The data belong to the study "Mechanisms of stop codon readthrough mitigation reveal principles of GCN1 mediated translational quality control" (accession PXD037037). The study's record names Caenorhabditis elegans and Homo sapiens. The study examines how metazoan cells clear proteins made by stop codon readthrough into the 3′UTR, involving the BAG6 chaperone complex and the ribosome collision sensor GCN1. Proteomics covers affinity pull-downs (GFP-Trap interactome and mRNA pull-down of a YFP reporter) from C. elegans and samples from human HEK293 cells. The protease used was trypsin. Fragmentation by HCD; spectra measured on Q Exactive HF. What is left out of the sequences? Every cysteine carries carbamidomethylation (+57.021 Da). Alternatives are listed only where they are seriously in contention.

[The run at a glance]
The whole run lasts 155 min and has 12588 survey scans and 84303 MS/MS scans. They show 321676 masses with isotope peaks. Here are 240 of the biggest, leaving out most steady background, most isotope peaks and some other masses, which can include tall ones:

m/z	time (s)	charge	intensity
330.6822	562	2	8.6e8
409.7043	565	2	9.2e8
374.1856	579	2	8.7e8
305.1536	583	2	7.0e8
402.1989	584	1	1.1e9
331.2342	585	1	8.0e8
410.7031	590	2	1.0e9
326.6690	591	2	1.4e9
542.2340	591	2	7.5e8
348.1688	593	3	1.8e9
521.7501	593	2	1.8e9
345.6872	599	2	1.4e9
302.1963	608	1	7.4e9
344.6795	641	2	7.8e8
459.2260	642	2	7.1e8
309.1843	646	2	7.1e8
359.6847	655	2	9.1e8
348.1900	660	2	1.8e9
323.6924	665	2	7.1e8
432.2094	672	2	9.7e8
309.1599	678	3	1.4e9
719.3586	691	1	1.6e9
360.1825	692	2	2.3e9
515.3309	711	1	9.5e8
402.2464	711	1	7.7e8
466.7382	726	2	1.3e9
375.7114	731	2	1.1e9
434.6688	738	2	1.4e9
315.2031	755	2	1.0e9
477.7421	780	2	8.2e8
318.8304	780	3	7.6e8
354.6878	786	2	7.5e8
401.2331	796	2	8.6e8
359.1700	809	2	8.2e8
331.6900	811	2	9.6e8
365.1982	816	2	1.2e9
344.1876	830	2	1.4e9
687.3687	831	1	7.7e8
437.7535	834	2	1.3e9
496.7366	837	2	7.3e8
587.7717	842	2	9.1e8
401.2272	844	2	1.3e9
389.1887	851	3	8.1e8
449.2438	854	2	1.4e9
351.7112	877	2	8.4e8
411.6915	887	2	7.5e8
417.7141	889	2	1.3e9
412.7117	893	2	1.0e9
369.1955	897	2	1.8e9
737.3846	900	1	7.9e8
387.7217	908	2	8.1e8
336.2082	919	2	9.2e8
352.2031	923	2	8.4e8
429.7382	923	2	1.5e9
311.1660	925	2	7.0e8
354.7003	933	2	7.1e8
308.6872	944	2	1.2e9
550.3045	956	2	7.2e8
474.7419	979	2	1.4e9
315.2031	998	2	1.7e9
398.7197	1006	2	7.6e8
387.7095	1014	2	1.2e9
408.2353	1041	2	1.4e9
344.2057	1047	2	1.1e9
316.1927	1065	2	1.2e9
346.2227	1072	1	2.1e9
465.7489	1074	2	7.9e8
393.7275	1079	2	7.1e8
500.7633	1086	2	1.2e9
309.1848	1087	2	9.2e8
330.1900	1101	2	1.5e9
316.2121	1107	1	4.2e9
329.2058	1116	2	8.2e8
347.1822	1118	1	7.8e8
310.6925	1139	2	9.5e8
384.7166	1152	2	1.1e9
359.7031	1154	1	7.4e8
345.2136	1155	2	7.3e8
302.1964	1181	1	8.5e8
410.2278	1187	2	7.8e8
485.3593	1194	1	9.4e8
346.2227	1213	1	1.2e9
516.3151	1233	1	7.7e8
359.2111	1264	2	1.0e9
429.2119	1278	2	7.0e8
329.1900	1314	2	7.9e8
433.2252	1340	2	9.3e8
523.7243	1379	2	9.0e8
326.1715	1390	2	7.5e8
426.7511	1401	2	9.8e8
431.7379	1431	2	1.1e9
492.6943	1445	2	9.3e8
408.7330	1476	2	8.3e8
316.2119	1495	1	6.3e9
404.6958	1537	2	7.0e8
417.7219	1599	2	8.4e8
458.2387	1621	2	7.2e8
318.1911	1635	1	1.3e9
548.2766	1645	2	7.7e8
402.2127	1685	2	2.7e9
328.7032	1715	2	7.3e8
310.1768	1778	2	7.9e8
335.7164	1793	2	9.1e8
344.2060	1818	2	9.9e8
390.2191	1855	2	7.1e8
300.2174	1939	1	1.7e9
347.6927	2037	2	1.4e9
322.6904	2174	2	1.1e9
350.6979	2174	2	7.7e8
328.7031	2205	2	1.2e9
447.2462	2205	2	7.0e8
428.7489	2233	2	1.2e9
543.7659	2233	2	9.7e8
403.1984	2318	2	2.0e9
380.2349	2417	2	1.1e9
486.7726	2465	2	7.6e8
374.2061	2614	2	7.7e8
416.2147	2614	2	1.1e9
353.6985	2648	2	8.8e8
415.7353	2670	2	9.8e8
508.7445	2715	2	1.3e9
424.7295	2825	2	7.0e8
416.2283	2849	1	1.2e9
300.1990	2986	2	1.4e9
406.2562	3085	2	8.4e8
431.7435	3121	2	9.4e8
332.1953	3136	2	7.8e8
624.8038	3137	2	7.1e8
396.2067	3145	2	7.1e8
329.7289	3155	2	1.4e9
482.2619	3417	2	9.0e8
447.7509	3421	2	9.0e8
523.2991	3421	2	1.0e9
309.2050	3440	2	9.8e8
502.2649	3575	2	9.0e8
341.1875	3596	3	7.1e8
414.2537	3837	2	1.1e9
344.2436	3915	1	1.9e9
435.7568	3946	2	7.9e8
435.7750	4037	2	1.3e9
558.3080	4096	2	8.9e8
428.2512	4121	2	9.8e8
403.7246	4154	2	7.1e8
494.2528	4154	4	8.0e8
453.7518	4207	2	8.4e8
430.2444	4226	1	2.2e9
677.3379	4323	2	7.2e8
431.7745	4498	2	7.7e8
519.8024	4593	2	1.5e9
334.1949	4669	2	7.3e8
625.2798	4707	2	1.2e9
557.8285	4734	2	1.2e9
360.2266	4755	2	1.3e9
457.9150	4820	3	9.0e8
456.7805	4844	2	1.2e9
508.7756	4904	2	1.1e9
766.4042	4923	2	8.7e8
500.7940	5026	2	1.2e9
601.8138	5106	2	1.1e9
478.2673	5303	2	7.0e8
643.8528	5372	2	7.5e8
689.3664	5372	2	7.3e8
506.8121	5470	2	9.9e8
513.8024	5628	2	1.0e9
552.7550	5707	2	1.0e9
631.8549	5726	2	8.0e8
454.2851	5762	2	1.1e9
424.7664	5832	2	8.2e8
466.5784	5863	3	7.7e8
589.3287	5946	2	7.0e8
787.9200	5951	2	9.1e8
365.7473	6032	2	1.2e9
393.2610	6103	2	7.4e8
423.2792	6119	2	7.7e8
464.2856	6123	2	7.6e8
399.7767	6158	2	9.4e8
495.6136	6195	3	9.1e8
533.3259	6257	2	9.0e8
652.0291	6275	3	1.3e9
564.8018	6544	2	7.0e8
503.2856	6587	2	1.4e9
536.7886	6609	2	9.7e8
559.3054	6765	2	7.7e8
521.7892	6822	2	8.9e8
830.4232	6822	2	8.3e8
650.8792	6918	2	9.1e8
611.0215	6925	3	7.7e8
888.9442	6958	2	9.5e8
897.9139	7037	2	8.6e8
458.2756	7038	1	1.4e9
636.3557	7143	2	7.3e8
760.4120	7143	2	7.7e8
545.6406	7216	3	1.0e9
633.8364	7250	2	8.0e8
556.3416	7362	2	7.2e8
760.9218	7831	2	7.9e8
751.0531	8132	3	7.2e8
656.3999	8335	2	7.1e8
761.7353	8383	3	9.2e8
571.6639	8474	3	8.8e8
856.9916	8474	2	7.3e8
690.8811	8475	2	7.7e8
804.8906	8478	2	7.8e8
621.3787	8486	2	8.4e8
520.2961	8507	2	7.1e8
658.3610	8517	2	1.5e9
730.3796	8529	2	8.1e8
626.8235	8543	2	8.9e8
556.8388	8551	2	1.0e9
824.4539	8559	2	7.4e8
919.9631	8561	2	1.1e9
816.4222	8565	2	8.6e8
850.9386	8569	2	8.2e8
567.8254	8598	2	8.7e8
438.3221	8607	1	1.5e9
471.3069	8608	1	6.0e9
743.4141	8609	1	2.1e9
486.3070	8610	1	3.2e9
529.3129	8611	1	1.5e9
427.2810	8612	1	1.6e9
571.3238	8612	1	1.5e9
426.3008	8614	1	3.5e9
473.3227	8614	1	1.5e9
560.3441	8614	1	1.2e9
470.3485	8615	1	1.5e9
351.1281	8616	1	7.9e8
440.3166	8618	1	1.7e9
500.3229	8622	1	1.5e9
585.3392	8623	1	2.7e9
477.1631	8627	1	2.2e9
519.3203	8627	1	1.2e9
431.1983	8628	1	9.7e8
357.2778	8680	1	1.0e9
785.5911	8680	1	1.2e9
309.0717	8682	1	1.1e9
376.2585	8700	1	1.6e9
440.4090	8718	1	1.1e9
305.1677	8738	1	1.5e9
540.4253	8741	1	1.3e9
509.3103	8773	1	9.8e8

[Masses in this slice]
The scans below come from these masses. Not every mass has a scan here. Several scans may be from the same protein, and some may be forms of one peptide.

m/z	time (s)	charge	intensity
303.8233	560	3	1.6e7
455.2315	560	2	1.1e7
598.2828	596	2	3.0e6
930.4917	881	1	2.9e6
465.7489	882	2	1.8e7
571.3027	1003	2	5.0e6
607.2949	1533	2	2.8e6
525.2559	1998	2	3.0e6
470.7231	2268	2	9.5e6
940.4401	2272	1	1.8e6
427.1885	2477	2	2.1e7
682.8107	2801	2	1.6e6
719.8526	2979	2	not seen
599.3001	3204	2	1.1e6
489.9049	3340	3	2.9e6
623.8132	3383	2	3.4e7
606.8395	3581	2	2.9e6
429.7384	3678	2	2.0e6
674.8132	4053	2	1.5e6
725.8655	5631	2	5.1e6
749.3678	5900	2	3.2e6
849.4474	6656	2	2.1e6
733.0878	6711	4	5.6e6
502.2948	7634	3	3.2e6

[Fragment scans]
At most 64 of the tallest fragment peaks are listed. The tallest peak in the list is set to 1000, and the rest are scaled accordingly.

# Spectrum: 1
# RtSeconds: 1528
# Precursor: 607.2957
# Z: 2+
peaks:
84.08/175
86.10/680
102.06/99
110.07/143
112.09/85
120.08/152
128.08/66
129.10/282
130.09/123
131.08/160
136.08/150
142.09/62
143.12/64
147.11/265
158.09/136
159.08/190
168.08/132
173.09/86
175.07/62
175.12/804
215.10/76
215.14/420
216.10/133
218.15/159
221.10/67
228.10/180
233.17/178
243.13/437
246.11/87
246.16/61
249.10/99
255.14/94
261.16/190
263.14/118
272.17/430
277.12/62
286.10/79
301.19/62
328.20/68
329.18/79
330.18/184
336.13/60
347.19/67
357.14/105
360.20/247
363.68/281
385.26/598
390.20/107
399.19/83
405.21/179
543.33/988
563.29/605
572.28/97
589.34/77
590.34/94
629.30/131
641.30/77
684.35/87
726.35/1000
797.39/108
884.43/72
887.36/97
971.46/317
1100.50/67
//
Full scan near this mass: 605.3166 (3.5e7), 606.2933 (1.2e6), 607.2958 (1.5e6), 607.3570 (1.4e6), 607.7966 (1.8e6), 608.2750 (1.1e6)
Peptide call: IESSAPGPDANR - 0.99
Fragment ions: 175.12 [y(1)] | 360.20 [y(3)] | 572.28 [y(5)] | 629.30 [y(6)] | 726.35 [y(7)] | 363.68 [y(7)²⁺] | 797.39 [y(8)] | 884.43 [y(9)] | 971.46 [y(10)] | 1100.50 [y(11)] | 243.13 [b(2)] | 158.09 [y(1)-NH3] | 215.14 [a(2)] | 228.10 [internal-SSA-H2O] | 246.11 [internal-SSA] | 86.10 [imm(L/I)] | 102.06 [imm(E)] | 112.09 [imm(R-NH3)]

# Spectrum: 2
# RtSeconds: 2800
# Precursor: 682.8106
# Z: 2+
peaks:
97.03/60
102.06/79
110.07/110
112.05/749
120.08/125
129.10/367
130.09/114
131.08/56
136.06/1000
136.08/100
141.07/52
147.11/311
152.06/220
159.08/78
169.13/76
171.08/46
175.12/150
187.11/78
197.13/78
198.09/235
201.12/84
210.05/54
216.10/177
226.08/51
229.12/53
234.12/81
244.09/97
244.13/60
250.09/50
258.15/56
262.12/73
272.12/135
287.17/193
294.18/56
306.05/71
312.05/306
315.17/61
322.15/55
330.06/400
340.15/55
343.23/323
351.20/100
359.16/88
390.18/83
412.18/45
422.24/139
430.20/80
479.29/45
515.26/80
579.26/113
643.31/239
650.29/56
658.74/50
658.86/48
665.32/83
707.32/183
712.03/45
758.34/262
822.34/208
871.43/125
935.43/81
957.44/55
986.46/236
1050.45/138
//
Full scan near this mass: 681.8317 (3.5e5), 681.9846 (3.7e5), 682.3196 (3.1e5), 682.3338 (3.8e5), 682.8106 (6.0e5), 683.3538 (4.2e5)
Peptide call: ASGVDIDGAGAEM[Oxidation]R - 0.99
Fragment ions: 175.12 [y(1)] | 322.15 [y(2)] | 579.26 [y(5)] | 650.29 [y(6)] | 707.32 [y(7)] | 822.34 [y(8)] | 935.43 [y(9)] | 1050.45 [y(10)] | 159.08 [b(2)] | 216.10 [b(3)] | 315.17 [b(4)] | 430.20 [b(5)] | 515.26 [y(5)-CH4SO] | 643.31 [y(7)-CH4SO] | 758.34 [y(8)-CH4SO] | 871.43 [y(9)-CH4SO] | 986.46 [y(10)-CH4SO] | 141.07 [b(2)-H2O] | 198.09 [b(3)-H2O] | 412.18 [b(5)-H2O] | 131.08 [a(2)] | 287.17 [a(4)] | 102.06 [imm(E)]

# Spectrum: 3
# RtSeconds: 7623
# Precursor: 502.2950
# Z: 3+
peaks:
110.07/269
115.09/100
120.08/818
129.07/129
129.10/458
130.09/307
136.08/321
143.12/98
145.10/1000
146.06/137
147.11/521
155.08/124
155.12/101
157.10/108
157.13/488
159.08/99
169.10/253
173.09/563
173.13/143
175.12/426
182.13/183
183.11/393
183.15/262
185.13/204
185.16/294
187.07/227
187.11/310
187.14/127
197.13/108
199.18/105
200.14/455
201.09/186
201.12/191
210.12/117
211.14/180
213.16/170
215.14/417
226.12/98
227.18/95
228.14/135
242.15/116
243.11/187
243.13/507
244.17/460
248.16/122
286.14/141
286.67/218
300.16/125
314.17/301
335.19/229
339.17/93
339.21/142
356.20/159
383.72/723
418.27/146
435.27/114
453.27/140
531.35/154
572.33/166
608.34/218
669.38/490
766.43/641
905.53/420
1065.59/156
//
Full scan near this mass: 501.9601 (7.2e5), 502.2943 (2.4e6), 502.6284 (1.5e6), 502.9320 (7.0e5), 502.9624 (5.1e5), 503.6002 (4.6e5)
Peptide call: QVLVGELPPHFLR - 0.99
Fragment ions: 175.12 [y(1)] | 435.27 [y(3)] | 572.33 [y(4)] | 286.67 [y(4)²⁺] | 669.38 [y(5)] | 335.19 [y(5)²⁺] | 766.43 [y(6)] | 383.72 [y(6)²⁺] | 1065.59 [y(9)] | 228.14 [b(2)] | 210.12 [b(2)-H2O] | 608.34 [b(6)-H2O] | 200.14 [a(2)] | 286.14 [internal-VGE] | 300.16 [internal-GEL] | 110.07 [imm(H)] | 120.08 [imm(F)]

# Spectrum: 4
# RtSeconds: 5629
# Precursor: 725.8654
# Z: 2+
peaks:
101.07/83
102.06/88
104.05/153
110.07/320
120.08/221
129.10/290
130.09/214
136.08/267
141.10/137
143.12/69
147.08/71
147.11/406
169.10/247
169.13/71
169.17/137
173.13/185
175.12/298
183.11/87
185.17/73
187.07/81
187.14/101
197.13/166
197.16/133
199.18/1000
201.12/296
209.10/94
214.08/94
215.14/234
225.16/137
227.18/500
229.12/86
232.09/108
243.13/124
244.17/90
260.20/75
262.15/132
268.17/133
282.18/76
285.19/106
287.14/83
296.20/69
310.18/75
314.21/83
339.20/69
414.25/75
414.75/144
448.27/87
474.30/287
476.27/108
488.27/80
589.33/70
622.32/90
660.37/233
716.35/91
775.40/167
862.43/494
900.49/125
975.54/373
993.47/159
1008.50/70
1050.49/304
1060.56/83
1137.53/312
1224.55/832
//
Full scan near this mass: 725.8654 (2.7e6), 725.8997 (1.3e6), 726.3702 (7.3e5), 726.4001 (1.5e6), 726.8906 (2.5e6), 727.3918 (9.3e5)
Peptide call: LLSSGMSDADLVSR - 0.99
Fragment ions: 175.12 [y(1)] | 262.15 [y(2)] | 474.30 [y(4)] | 589.33 [y(5)] | 660.37 [y(6)] | 775.40 [y(7)] | 862.43 [y(8)] | 993.47 [y(9)] | 1050.49 [y(10)] | 1137.53 [y(11)] | 1224.55 [y(12)] | 227.18 [b(2)] | 314.21 [b(3)] | 296.20 [b(3)-H2O] | 199.18 [a(2)] | 173.13 [internal-LS-CO] | 183.11 [internal-LS-H2O] | 187.07 [internal-DA] | 201.12 [internal-LS] | 214.08 [internal-SSG-H2O] | 229.12 [internal-DL] | 232.09 [internal-SSG] | 104.05 [imm(M)]
Probably co-isolated: APVAHPPYINMIK, charge 2, m/z 725.90; its peaks: 147.11 [y(1)] | 169.10 [b(2)] | 260.20 [y(2)] | 268.17 [b(3)] | 339.20 [b(4)] | 975.54 [y(8)] | 1060.56 [b(10)]

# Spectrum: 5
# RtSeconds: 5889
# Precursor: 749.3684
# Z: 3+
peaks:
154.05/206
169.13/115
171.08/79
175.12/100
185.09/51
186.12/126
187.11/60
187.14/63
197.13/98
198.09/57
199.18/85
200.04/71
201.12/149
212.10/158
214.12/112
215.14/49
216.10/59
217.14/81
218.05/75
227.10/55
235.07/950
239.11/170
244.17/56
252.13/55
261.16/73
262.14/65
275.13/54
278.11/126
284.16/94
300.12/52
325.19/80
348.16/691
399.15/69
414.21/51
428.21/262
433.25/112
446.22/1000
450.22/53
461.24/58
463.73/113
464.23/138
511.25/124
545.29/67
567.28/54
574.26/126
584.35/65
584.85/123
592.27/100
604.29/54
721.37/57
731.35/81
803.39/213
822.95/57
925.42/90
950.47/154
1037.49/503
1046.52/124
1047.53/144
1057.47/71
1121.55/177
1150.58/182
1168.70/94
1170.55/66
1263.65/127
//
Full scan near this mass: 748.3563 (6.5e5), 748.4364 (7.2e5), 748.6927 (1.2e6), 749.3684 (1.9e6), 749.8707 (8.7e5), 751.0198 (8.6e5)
Peptide call: QTASELLASAPEGDAAAGDVENK isolated at M+2 - 0.45; else other - 0.55
Fragment ions: 261.16 [y(2)] | 604.29 [y(5)] | 803.39 [y(8)] | 212.10 [b(2)-H2O]

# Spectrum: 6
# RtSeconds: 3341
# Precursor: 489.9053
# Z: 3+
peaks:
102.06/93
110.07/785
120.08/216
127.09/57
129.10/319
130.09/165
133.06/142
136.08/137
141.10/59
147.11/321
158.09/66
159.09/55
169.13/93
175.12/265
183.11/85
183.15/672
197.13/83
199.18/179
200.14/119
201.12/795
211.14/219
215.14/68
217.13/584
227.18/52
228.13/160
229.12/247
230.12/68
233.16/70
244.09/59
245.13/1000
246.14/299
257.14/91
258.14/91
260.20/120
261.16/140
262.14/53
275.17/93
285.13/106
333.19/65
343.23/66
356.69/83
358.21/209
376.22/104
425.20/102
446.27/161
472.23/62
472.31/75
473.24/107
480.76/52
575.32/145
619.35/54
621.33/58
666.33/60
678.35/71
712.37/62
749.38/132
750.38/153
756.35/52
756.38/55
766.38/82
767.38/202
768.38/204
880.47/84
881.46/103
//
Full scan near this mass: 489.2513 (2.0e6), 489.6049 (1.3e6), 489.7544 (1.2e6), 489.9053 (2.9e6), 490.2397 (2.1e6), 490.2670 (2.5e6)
Peptide call: HFNELDHELSAR - 0.99
Fragment ions: 175.12 [y(1)] | 333.19 [y(3)] | 446.27 [y(4)] | 575.32 [y(5)] | 712.37 [y(6)] | 356.69 [y(6)²⁺] | 285.13 [b(2)] | 158.09 [y(1)-NH3] | 257.14 [a(2)] | 102.06 [imm(E)] | 110.07 [imm(H)] | 120.08 [imm(F)]

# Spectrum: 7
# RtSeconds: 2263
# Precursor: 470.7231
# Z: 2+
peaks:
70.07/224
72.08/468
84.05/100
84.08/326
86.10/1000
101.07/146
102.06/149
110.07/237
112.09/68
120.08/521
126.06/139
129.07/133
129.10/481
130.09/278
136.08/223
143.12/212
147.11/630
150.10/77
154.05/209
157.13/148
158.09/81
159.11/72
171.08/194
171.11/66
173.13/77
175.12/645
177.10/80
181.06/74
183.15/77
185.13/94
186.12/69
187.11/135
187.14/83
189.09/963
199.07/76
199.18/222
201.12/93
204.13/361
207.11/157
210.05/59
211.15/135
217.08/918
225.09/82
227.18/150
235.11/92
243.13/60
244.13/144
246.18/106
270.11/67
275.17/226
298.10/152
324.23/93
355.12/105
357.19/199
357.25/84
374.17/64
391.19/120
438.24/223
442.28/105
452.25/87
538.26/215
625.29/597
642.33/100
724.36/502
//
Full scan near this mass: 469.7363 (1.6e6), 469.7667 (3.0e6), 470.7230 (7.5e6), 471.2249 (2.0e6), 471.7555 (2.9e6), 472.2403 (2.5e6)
Peptide call: SEVSFSER - 0.99
Fragment ions: 175.12 [y(1)] | 391.19 [y(3)] | 538.26 [y(4)] | 625.29 [y(5)] | 724.36 [y(6)] | 217.08 [b(2)] | 158.09 [y(1)-NH3] | 374.17 [y(3)-NH3] | 199.07 [b(2)-H2O] | 189.09 [a(2)] | 72.08 [imm(V)] | 84.05 [imm(E-H2O)] | 102.06 [imm(E)] | 112.09 [imm(R-NH3)] | 120.08 [imm(F)]

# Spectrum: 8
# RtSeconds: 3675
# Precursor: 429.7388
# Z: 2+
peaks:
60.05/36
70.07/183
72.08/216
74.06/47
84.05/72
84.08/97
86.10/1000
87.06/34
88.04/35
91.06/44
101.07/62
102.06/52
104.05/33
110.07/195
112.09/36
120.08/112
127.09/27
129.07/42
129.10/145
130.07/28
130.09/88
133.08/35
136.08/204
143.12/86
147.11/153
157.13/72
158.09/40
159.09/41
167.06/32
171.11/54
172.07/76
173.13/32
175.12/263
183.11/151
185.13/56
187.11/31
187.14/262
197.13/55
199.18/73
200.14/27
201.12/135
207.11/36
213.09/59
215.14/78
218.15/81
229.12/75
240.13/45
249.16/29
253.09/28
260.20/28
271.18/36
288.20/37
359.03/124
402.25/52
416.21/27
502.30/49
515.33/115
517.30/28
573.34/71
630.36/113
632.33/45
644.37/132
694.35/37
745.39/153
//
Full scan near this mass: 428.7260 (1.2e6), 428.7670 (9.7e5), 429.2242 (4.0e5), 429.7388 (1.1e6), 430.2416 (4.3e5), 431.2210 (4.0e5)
Peptide call: LDDLNIR - 0.50; else IDDLNLR - 0.50
Fragment ions under the best match: 175.12 [y(1)] | 288.20 [y(2)] | 402.25 [y(3)] | 515.33 [y(4)] | 630.36 [y(5)] | 745.39 [y(6)] | 229.12 [b(2)] | 158.09 [y(1)-NH3] | 271.18 [y(2)-NH3] | 201.12 [a(2)] | 86.10 [imm(L/I)] | 87.06 [imm(N)] | 88.04 [imm(D)] | 112.09 [imm(R-NH3)]

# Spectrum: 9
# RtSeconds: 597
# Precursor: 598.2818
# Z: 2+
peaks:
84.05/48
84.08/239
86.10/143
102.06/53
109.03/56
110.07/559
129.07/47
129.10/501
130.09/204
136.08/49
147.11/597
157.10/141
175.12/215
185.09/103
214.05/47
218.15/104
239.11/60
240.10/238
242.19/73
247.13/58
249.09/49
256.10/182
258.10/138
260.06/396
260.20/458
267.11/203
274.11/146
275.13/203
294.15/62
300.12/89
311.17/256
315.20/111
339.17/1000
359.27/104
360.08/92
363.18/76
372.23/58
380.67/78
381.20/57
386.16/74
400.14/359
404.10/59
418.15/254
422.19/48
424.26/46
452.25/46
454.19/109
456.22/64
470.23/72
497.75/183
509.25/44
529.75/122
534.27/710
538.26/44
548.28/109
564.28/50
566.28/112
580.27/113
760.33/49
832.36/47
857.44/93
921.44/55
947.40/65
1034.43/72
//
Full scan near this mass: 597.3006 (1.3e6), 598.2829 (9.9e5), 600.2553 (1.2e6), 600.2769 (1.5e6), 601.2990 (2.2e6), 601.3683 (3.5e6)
Peptide call: HHEQLDM[Oxidation]AAK - 0.99
Fragment ions: 147.11 [y(1)] | 218.15 [y(2)] | 921.44 [y(8)] | 529.75 [y(9)²⁺] | 275.13 [b(2)] | 760.33 [b(6)] | 380.67 [b(6)²⁺] | 454.19 [b(7)²⁺] | 129.10 [y(1)-H2O] | 130.09 [y(1)-NH3] | 372.23 [y(4)-CH4SO] | 857.44 [y(8)-CH4SO] | 497.75 [y(9)-CH4SO²⁺] | 386.16 [b(3)-H2O] | 247.13 [a(2)] | 566.28 [p-CH4SO²⁺] | 84.05 [imm(E-H2O)] | 84.08 [imm(K-NH3)] | 86.10 [imm(L/I)] | 102.06 [imm(E)] | 110.07 [imm(H)]

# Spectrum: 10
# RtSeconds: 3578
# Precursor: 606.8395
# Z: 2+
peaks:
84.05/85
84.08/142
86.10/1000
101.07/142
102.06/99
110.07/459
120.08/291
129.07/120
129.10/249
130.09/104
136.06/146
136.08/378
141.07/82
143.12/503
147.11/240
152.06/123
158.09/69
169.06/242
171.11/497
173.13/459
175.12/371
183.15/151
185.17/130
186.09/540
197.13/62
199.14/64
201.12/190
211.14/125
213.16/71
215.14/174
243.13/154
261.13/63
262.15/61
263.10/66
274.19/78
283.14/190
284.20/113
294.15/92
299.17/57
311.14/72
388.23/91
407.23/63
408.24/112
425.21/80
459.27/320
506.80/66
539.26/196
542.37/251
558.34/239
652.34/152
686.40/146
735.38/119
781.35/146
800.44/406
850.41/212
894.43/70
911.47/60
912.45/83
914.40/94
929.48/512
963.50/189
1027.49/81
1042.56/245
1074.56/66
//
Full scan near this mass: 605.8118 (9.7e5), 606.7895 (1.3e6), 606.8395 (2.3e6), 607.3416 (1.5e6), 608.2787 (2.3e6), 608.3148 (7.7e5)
Peptide call: AVIENQVANVR - 0.99
Fragment ions: 175.12 [y(1)] | 274.19 [y(2)] | 388.23 [y(3)] | 459.27 [y(4)] | 558.34 [y(5)] | 686.40 [y(6)] | 800.44 [y(7)] | 929.48 [y(8)] | 1042.56 [y(9)] | 171.11 [b(2)] | 284.20 [b(3)] | 158.09 [y(1)-NH3] | 911.47 [y(8)-H2O] | 912.45 [y(8)-NH3] | 143.12 [a(2)] | 299.17 [internal-QVA] | 84.05 [imm(E-H2O)] | 86.10 [imm(L/I)] | 101.07 [imm(Q)] | 102.06 [imm(E)]

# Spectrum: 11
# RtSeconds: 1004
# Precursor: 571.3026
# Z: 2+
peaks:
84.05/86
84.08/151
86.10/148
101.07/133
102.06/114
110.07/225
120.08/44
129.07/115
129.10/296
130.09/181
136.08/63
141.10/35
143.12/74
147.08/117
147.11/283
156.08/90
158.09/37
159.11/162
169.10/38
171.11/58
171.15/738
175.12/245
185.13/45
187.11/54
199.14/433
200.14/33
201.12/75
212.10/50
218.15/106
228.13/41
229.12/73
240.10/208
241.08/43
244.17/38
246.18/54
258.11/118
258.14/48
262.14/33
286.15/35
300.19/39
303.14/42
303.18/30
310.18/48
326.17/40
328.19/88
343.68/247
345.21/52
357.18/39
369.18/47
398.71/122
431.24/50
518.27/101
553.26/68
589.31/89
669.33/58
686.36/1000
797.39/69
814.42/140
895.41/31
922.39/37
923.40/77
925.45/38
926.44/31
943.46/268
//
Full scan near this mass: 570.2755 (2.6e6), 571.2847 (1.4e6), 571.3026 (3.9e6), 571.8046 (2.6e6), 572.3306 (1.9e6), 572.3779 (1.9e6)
Peptide call: VVEQPASQQR - 0.99
Fragment ions: 175.12 [y(1)] | 303.18 [y(2)] | 431.24 [y(3)] | 518.27 [y(4)] | 589.31 [y(5)] | 686.36 [y(6)] | 343.68 [y(6)²⁺] | 814.42 [y(7)] | 943.46 [y(8)] | 199.14 [b(2)] | 328.19 [b(3)] | 158.09 [y(1)-NH3] | 286.15 [y(2)-NH3] | 669.33 [y(6)-NH3] | 797.39 [y(7)-NH3] | 398.71 [y(7)-H2O²⁺] | 925.45 [y(8)-H2O] | 926.44 [y(8)-NH3] | 310.18 [b(3)-H2O] | 171.15 [a(2)] | 300.19 [a(3)] | 141.10 [internal-PA-CO] | 169.10 [internal-PA] | 201.12 [internal-VE-CO] | 229.12 [internal-VE] | 240.10 [internal-EQ-H2O] | 258.11 [internal-EQ] | 357.18 [internal-VEQ] | 84.05 [imm(E-H2O)] | 101.07 [imm(Q)] | 102.06 [imm(E)]

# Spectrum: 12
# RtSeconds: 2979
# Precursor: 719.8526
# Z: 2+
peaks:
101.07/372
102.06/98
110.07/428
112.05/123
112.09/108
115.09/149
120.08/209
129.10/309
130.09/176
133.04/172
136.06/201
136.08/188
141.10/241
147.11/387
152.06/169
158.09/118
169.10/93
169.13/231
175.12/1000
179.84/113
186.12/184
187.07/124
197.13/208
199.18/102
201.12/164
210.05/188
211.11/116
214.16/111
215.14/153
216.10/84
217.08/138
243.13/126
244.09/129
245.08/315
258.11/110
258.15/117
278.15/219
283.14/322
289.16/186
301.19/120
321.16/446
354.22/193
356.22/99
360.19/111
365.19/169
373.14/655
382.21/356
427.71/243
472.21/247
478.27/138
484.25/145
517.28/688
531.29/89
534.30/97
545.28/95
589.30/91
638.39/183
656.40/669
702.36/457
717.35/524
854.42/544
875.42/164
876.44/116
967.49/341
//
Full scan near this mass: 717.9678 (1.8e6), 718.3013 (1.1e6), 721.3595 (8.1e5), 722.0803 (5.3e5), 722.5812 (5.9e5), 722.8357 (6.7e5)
Peptide call: DEQVLHGEIENR - 0.99
Fragment ions: 175.12 [y(1)] | 289.16 [y(2)] | 531.29 [y(4)] | 717.35 [y(6)] | 854.42 [y(7)] | 427.71 [y(7)²⁺] | 967.49 [y(8)] | 484.25 [y(8)²⁺] | 245.08 [b(2)] | 373.14 [b(3)] | 472.21 [b(4)] | 158.09 [y(1)-NH3] | 589.30 [y(10)-NH3²⁺] | 217.08 [a(2)] | 101.07 [imm(Q)] | 102.06 [imm(E)] | 110.07 [imm(H)] | 112.09 [imm(R-NH3)]

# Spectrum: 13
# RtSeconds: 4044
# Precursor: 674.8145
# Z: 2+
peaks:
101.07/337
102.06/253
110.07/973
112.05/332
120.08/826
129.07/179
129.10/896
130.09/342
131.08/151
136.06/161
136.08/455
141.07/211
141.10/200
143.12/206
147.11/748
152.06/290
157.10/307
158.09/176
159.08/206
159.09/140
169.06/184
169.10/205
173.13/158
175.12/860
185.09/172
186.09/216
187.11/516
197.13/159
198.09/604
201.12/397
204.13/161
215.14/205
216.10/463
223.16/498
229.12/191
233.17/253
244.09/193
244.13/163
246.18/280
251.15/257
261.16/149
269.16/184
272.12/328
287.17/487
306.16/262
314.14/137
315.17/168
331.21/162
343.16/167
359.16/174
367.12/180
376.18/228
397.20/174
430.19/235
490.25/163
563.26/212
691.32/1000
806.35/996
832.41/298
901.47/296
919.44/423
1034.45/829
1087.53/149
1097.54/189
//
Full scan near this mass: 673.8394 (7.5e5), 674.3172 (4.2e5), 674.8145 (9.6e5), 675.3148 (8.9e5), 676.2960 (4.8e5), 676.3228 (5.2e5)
Against scan 2, the neutral mass is about 15.99 Da lighter. Recurring here: that scan's b(2), b(3), b(4), b(5) and y(1). Moved by the same mass: scan 2's y(2) to 306.16, y(5) to 563.26, y(7) to 691.32, y(8) to 806.35, y(9) to 919.44.
Peptide call: ASGVDIDGAGAEMR - 0.99
Fragment ions: 175.12 [y(1)] | 306.16 [y(2)] | 563.26 [y(5)] | 691.32 [y(7)] | 806.35 [y(8)] | 919.44 [y(9)] | 1034.45 [y(10)] | 159.08 [b(2)] | 216.10 [b(3)] | 315.17 [b(4)] | 430.19 [b(5)] | 158.09 [y(1)-NH3] | 141.07 [b(2)-H2O] | 198.09 [b(3)-H2O] | 131.08 [a(2)] | 287.17 [a(4)] | 186.09 [internal-GAG] | 244.09 [internal-DGA] | 244.13 [internal-SGV] | 272.12 [internal-GVD] | 359.16 [internal-SGVD] | 102.06 [imm(E)]

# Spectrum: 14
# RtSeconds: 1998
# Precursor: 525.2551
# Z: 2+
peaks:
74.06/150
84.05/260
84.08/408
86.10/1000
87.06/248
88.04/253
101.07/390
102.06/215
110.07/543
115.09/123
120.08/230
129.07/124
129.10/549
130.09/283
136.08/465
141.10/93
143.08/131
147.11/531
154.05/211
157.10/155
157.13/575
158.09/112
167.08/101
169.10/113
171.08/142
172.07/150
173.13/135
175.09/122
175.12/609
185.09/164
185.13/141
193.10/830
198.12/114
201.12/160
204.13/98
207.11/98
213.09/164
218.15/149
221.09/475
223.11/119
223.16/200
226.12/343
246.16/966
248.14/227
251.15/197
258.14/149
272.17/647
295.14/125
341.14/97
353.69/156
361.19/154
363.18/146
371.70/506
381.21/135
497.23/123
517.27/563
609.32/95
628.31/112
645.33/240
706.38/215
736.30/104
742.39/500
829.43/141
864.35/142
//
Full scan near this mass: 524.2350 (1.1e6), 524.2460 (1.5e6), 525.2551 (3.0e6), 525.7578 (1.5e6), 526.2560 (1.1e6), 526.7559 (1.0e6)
Peptide call: GYSPQGVDAR - 0.99
Fragment ions: 175.12 [y(1)] | 246.16 [y(2)] | 361.19 [y(3)] | 517.27 [y(5)] | 645.33 [y(6)] | 742.39 [y(7)] | 371.70 [y(7)²⁺] | 829.43 [y(8)] | 221.09 [b(2)] | 158.09 [y(1)-NH3] | 628.31 [y(6)-NH3] | 363.18 [y(7)-NH3²⁺] | 193.10 [a(2)] | 497.23 [internal-PQGVD] | 84.05 [imm(Q-NH3)] | 88.04 [imm(D)] | 101.07 [imm(Q)] | 136.08 [imm(Y)]

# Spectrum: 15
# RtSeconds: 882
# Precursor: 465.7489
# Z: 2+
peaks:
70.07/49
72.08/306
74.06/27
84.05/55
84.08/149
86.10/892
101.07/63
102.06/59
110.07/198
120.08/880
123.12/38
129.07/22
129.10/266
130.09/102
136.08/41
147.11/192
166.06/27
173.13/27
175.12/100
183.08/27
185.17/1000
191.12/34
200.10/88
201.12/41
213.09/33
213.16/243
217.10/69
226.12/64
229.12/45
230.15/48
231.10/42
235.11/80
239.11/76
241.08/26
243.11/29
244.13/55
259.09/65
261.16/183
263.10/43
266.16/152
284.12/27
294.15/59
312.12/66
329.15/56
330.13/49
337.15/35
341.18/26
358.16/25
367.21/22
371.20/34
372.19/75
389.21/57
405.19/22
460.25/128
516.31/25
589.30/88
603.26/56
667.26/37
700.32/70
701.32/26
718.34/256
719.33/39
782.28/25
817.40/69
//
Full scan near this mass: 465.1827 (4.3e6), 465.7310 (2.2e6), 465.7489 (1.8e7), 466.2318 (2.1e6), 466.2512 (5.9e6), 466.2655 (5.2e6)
Peptide call: LVEEAQNK - 0.99
Fragment ions: 147.11 [y(1)] | 261.16 [y(2)] | 389.21 [y(3)] | 460.25 [y(4)] | 589.30 [y(5)] | 718.34 [y(6)] | 817.40 [y(7)] | 213.16 [b(2)] | 129.10 [y(1)-H2O] | 130.09 [y(1)-NH3] | 244.13 [y(2)-NH3] | 371.20 [y(3)-H2O] | 372.19 [y(3)-NH3] | 700.32 [y(6)-H2O] | 701.32 [y(6)-NH3] | 185.17 [a(2)] | 200.10 [internal-AQ] | 201.12 [internal-VE-CO] | 229.12 [internal-VE] | 231.10 [internal-EE-CO] | 241.08 [internal-EE-H2O] | 243.11 [internal-QN] | 259.09 [internal-EE] | 312.12 [internal-EEA-H2O] | 329.15 [internal-EAQ] | 330.13 [internal-EEA] | 358.16 [internal-VEE] | 72.08 [imm(V)] | 84.05 [imm(E-H2O)] | 84.08 [imm(K-NH3)] | 86.10 [imm(L/I)] | 101.07 [imm(Q)] | 102.06 [imm(E)]

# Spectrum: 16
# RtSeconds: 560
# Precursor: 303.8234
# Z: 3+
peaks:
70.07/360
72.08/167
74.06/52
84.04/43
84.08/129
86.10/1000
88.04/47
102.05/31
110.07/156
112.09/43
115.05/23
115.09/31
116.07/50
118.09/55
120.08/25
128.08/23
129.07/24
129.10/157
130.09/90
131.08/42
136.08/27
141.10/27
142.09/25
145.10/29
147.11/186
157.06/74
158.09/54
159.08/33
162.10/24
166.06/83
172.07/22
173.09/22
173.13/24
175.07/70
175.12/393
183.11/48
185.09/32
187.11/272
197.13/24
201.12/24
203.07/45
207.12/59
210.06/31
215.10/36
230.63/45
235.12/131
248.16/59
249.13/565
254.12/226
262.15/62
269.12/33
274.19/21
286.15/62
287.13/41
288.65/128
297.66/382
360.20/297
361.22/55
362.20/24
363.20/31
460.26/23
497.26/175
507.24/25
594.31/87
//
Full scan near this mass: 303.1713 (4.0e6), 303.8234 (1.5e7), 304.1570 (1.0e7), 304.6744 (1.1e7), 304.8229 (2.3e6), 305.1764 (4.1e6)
Peptide call: LSDPHGQR - 0.98
Fragment ions: 175.12 [y(1)] | 360.20 [y(3)] | 497.26 [y(4)] | 249.13 [y(4)²⁺] | 594.31 [y(5)] | 297.66 [y(5)²⁺] | 201.12 [b(2)] | 158.09 [y(1)-NH3] | 286.15 [y(2)-NH3] | 183.11 [b(2)-H2O] | 173.13 [a(2)] | 175.07 [internal-SD-CO] | 203.07 [internal-SD] | 207.12 [internal-PH-CO] | 235.12 [internal-PH] | 70.07 [imm(P)] | 84.04 [imm(Q-NH3)] | 86.10 [imm(L/I)] | 88.04 [imm(D)] | 110.07 [imm(H)] | 112.09 [imm(R-NH3)]

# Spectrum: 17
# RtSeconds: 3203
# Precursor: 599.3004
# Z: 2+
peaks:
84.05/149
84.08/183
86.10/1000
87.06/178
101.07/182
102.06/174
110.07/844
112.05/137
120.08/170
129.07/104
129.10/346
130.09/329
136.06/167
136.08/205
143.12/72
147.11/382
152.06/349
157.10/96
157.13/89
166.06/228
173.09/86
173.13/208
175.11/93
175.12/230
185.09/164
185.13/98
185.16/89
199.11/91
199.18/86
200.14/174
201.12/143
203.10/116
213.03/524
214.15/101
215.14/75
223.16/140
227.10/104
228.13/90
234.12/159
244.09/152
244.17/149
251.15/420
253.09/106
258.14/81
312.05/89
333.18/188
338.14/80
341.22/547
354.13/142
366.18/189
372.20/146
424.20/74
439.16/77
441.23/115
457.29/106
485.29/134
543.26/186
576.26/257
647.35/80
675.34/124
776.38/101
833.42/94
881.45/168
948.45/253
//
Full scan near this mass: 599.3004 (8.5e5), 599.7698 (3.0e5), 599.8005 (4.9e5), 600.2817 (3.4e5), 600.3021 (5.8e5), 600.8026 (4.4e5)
Peptide call: TTNPEWQPPK - 0.80; else other - 0.20
Fragment ions: 147.11 [y(1)] | 244.17 [y(2)] | 341.22 [y(3)] | 881.45 [y(7)] | 441.23 [y(7)²⁺] | 203.10 [b(2)] | 129.10 [y(1)-H2O] | 130.09 [y(1)-NH3] | 185.09 [b(2)-H2O] | 175.11 [a(2)] | 84.05 [imm(E-H2O)] | 84.08 [imm(K-NH3)] | 87.06 [imm(N)] | 101.07 [imm(Q)] | 102.06 [imm(E)]
Probably co-isolated: IHDADMLVER, charge 2, m/z 599.80; its peaks: 251.15 [b(2)] | 366.18 [b(3)] | 647.35 [y(5)] | 833.42 [y(7)] | 948.45 [y(8)]

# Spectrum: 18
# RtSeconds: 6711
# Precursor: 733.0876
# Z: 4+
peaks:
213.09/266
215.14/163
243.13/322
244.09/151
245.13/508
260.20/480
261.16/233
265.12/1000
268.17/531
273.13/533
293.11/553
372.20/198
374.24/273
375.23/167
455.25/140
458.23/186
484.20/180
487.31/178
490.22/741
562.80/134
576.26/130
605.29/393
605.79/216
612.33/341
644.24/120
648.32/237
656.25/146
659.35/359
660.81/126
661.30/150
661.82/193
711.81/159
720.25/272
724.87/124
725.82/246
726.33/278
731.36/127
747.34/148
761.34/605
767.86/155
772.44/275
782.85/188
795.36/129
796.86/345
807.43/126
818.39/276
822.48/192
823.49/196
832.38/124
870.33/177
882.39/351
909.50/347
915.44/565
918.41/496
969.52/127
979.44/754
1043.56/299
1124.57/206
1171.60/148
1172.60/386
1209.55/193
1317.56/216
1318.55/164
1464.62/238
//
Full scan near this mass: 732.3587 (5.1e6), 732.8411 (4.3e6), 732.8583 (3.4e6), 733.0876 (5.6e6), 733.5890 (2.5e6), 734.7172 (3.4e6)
Peptide call: M[Oxidation]EHETPEPLAELPDLPGPSSSEHQQR isolated at M+2 - 0.45; else MEH[Oxidation]ETPEPLAELPDLPGPSSSEHQQR isolated at M+2 - 0.10; else other - 0.45
Fragment ions under the best match: 1209.55 [y(11)] | 605.29 [y(11)²⁺] | 661.82 [y(12)²⁺] | 767.86 [y(14)²⁺] | 644.24 [b(5)] | 870.33 [b(7)] | 484.20 [b(8)²⁺] | 576.26 [b(10)²⁺] | 918.41 [b(25)³⁺] | 915.44 [y(17)-H2O²⁺] | 213.09 [b(2)-CH4SO]

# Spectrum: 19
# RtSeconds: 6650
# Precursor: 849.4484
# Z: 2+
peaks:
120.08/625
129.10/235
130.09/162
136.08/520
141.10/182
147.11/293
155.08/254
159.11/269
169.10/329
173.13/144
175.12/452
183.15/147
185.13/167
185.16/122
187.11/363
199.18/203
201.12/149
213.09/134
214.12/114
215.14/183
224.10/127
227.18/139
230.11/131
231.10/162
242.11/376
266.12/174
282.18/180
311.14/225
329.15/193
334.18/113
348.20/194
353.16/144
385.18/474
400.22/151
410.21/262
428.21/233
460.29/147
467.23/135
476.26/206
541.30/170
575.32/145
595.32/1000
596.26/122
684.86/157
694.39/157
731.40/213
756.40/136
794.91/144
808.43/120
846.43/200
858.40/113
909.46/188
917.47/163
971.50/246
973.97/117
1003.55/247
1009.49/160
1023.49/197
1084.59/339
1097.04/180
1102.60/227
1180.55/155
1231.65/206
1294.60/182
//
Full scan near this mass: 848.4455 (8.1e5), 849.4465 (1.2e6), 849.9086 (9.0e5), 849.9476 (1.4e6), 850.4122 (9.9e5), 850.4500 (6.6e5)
Peptide call: VSPGSSVLYNVPIHQT - 0.99
Fragment ions: 385.18 [y(3)] | 595.32 [y(5)] | 694.39 [y(6)] | 808.43 [y(7)] | 971.50 [y(8)] | 1084.59 [y(9)] | 756.40 [y(14)²⁺] | 187.11 [b(2)] | 428.21 [b(5)] | 230.11 [y(2)-H2O] | 231.10 [y(2)-NH3] | 169.10 [b(2)-H2O] | 410.21 [b(5)-H2O] | 159.11 [a(2)] | 400.22 [a(5)] | 224.10 [internal-SPG-H2O] | 242.11 [internal-SPG] | 329.15 [internal-SPGS] | 348.20 [internal-PIH] | 476.26 [internal-PIHQ] | 541.30 [internal-PGSSVL] | 136.08 [imm(Y)]

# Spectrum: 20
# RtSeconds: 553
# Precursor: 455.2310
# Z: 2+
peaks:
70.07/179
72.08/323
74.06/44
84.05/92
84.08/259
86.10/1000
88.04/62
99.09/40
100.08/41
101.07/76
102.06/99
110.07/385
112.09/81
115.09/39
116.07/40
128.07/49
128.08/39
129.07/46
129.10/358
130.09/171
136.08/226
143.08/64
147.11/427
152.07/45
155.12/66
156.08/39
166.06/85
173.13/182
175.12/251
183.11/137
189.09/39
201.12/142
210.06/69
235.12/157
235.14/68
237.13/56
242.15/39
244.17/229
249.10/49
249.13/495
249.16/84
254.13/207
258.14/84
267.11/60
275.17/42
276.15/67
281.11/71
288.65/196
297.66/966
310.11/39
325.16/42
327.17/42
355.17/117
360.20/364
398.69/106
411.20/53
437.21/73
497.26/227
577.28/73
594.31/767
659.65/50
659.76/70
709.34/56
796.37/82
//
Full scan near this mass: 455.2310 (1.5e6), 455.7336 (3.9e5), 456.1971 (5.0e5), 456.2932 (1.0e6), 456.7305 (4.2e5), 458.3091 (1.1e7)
Same neutral mass as scan 16, in a different charge state and at about the same time. The peaks in common include scan 16's b(2), y(1), y(3), y(4), y(4)²⁺, y(5) and y(5)²⁺.
Peptide call: LSDPHGQR - 0.99
Fragment ions: 175.12 [y(1)] | 360.20 [y(3)] | 497.26 [y(4)] | 249.13 [y(4)²⁺] | 594.31 [y(5)] | 297.66 [y(5)²⁺] | 709.34 [y(6)] | 355.17 [y(6)²⁺] | 796.37 [y(7)] | 398.69 [y(7)²⁺] | 201.12 [b(2)] | 577.28 [y(5)-NH3] | 183.11 [b(2)-H2O] | 173.13 [a(2)] | 235.12 [internal-PH] | 70.07 [imm(P)] | 84.05 [imm(Q-NH3)] | 86.10 [imm(L/I)] | 88.04 [imm(D)] | 101.07 [imm(Q)] | 110.07 [imm(H)] | 112.09 [imm(R-NH3)]

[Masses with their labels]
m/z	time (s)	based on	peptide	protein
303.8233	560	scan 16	LSDPHGQR	cup-15
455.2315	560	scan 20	LSDPHGQR	cup-15
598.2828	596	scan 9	HHEQLDM[Oxidation]AAK	atg9
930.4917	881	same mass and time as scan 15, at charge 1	LVEEAQNK	uba-5
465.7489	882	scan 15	LVEEAQNK	uba-5
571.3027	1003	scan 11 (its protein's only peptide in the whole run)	VVEQPASQQR	paqr-2 (rests on one peptide)
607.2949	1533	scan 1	IESSAPGPDANR	vab-10
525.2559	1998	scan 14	GYSPQGVDAR	AAA domain-containing protein (Q9N5T2)
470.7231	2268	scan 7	SEVSFSER	cup-15
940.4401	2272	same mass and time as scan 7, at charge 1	SEVSFSER	cup-15
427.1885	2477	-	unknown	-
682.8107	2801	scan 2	ASGVDIDGAGAEM[Oxidation]R	atg9
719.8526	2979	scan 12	DEQVLHGEIENR	vab-10
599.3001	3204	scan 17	TTNPEWQPPK (uncertain)	atg9, if the peptide is right
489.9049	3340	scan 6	HFNELDHELSAR	atg9
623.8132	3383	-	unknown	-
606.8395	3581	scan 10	AVIENQVANVR	vab-10
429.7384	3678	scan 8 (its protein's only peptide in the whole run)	LDDLNIR (I or L uncertain)	C41A3.2 (rests on one peptide)
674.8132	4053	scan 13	ASGVDIDGAGAEMR	atg9
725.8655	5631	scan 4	LLSSGMSDADLVSR	cup-15
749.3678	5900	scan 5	QTASELLASAPEGDAAAGDVENK isolated at M+2 (only a guess)	vab-10, if the peptide is right
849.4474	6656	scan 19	VSPGSSVLYNVPIHQT	cup-15
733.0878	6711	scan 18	M[Oxidation]EHETPEPLAELPDLPGPSSSEHQQR isolated at M+2 (only a guess)	atg9, if the peptide is right
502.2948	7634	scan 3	QVLVGELPPHFLR	tli-1

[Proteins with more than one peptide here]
- Scans 1, 10 and 12: 3 peptides of Microtubule-actin cross-linking factor 1 (vab-10, A0A1N7SYP3). These scans cover residues 1877-1888, 2632-2643 and 3842-3852 of its 5059 residues. Scan 5 may belong here too.
- Scans 2, 6, 9 and 13: 3 peptides of Autophagy-related protein 9 (atg9, Q3T903). These scans cover residues 363-372, 431-442 and 798-811 of its 947 residues. Scans 17 and 18 may belong here too.
- Scans 4, 7, 16, 19 and 20: 4 peptides of Coelomocyte uptake defective protein 15 (cup-15, Q09322). These scans cover residues 146-153, 282-289 and 292-321 of its 322 residues.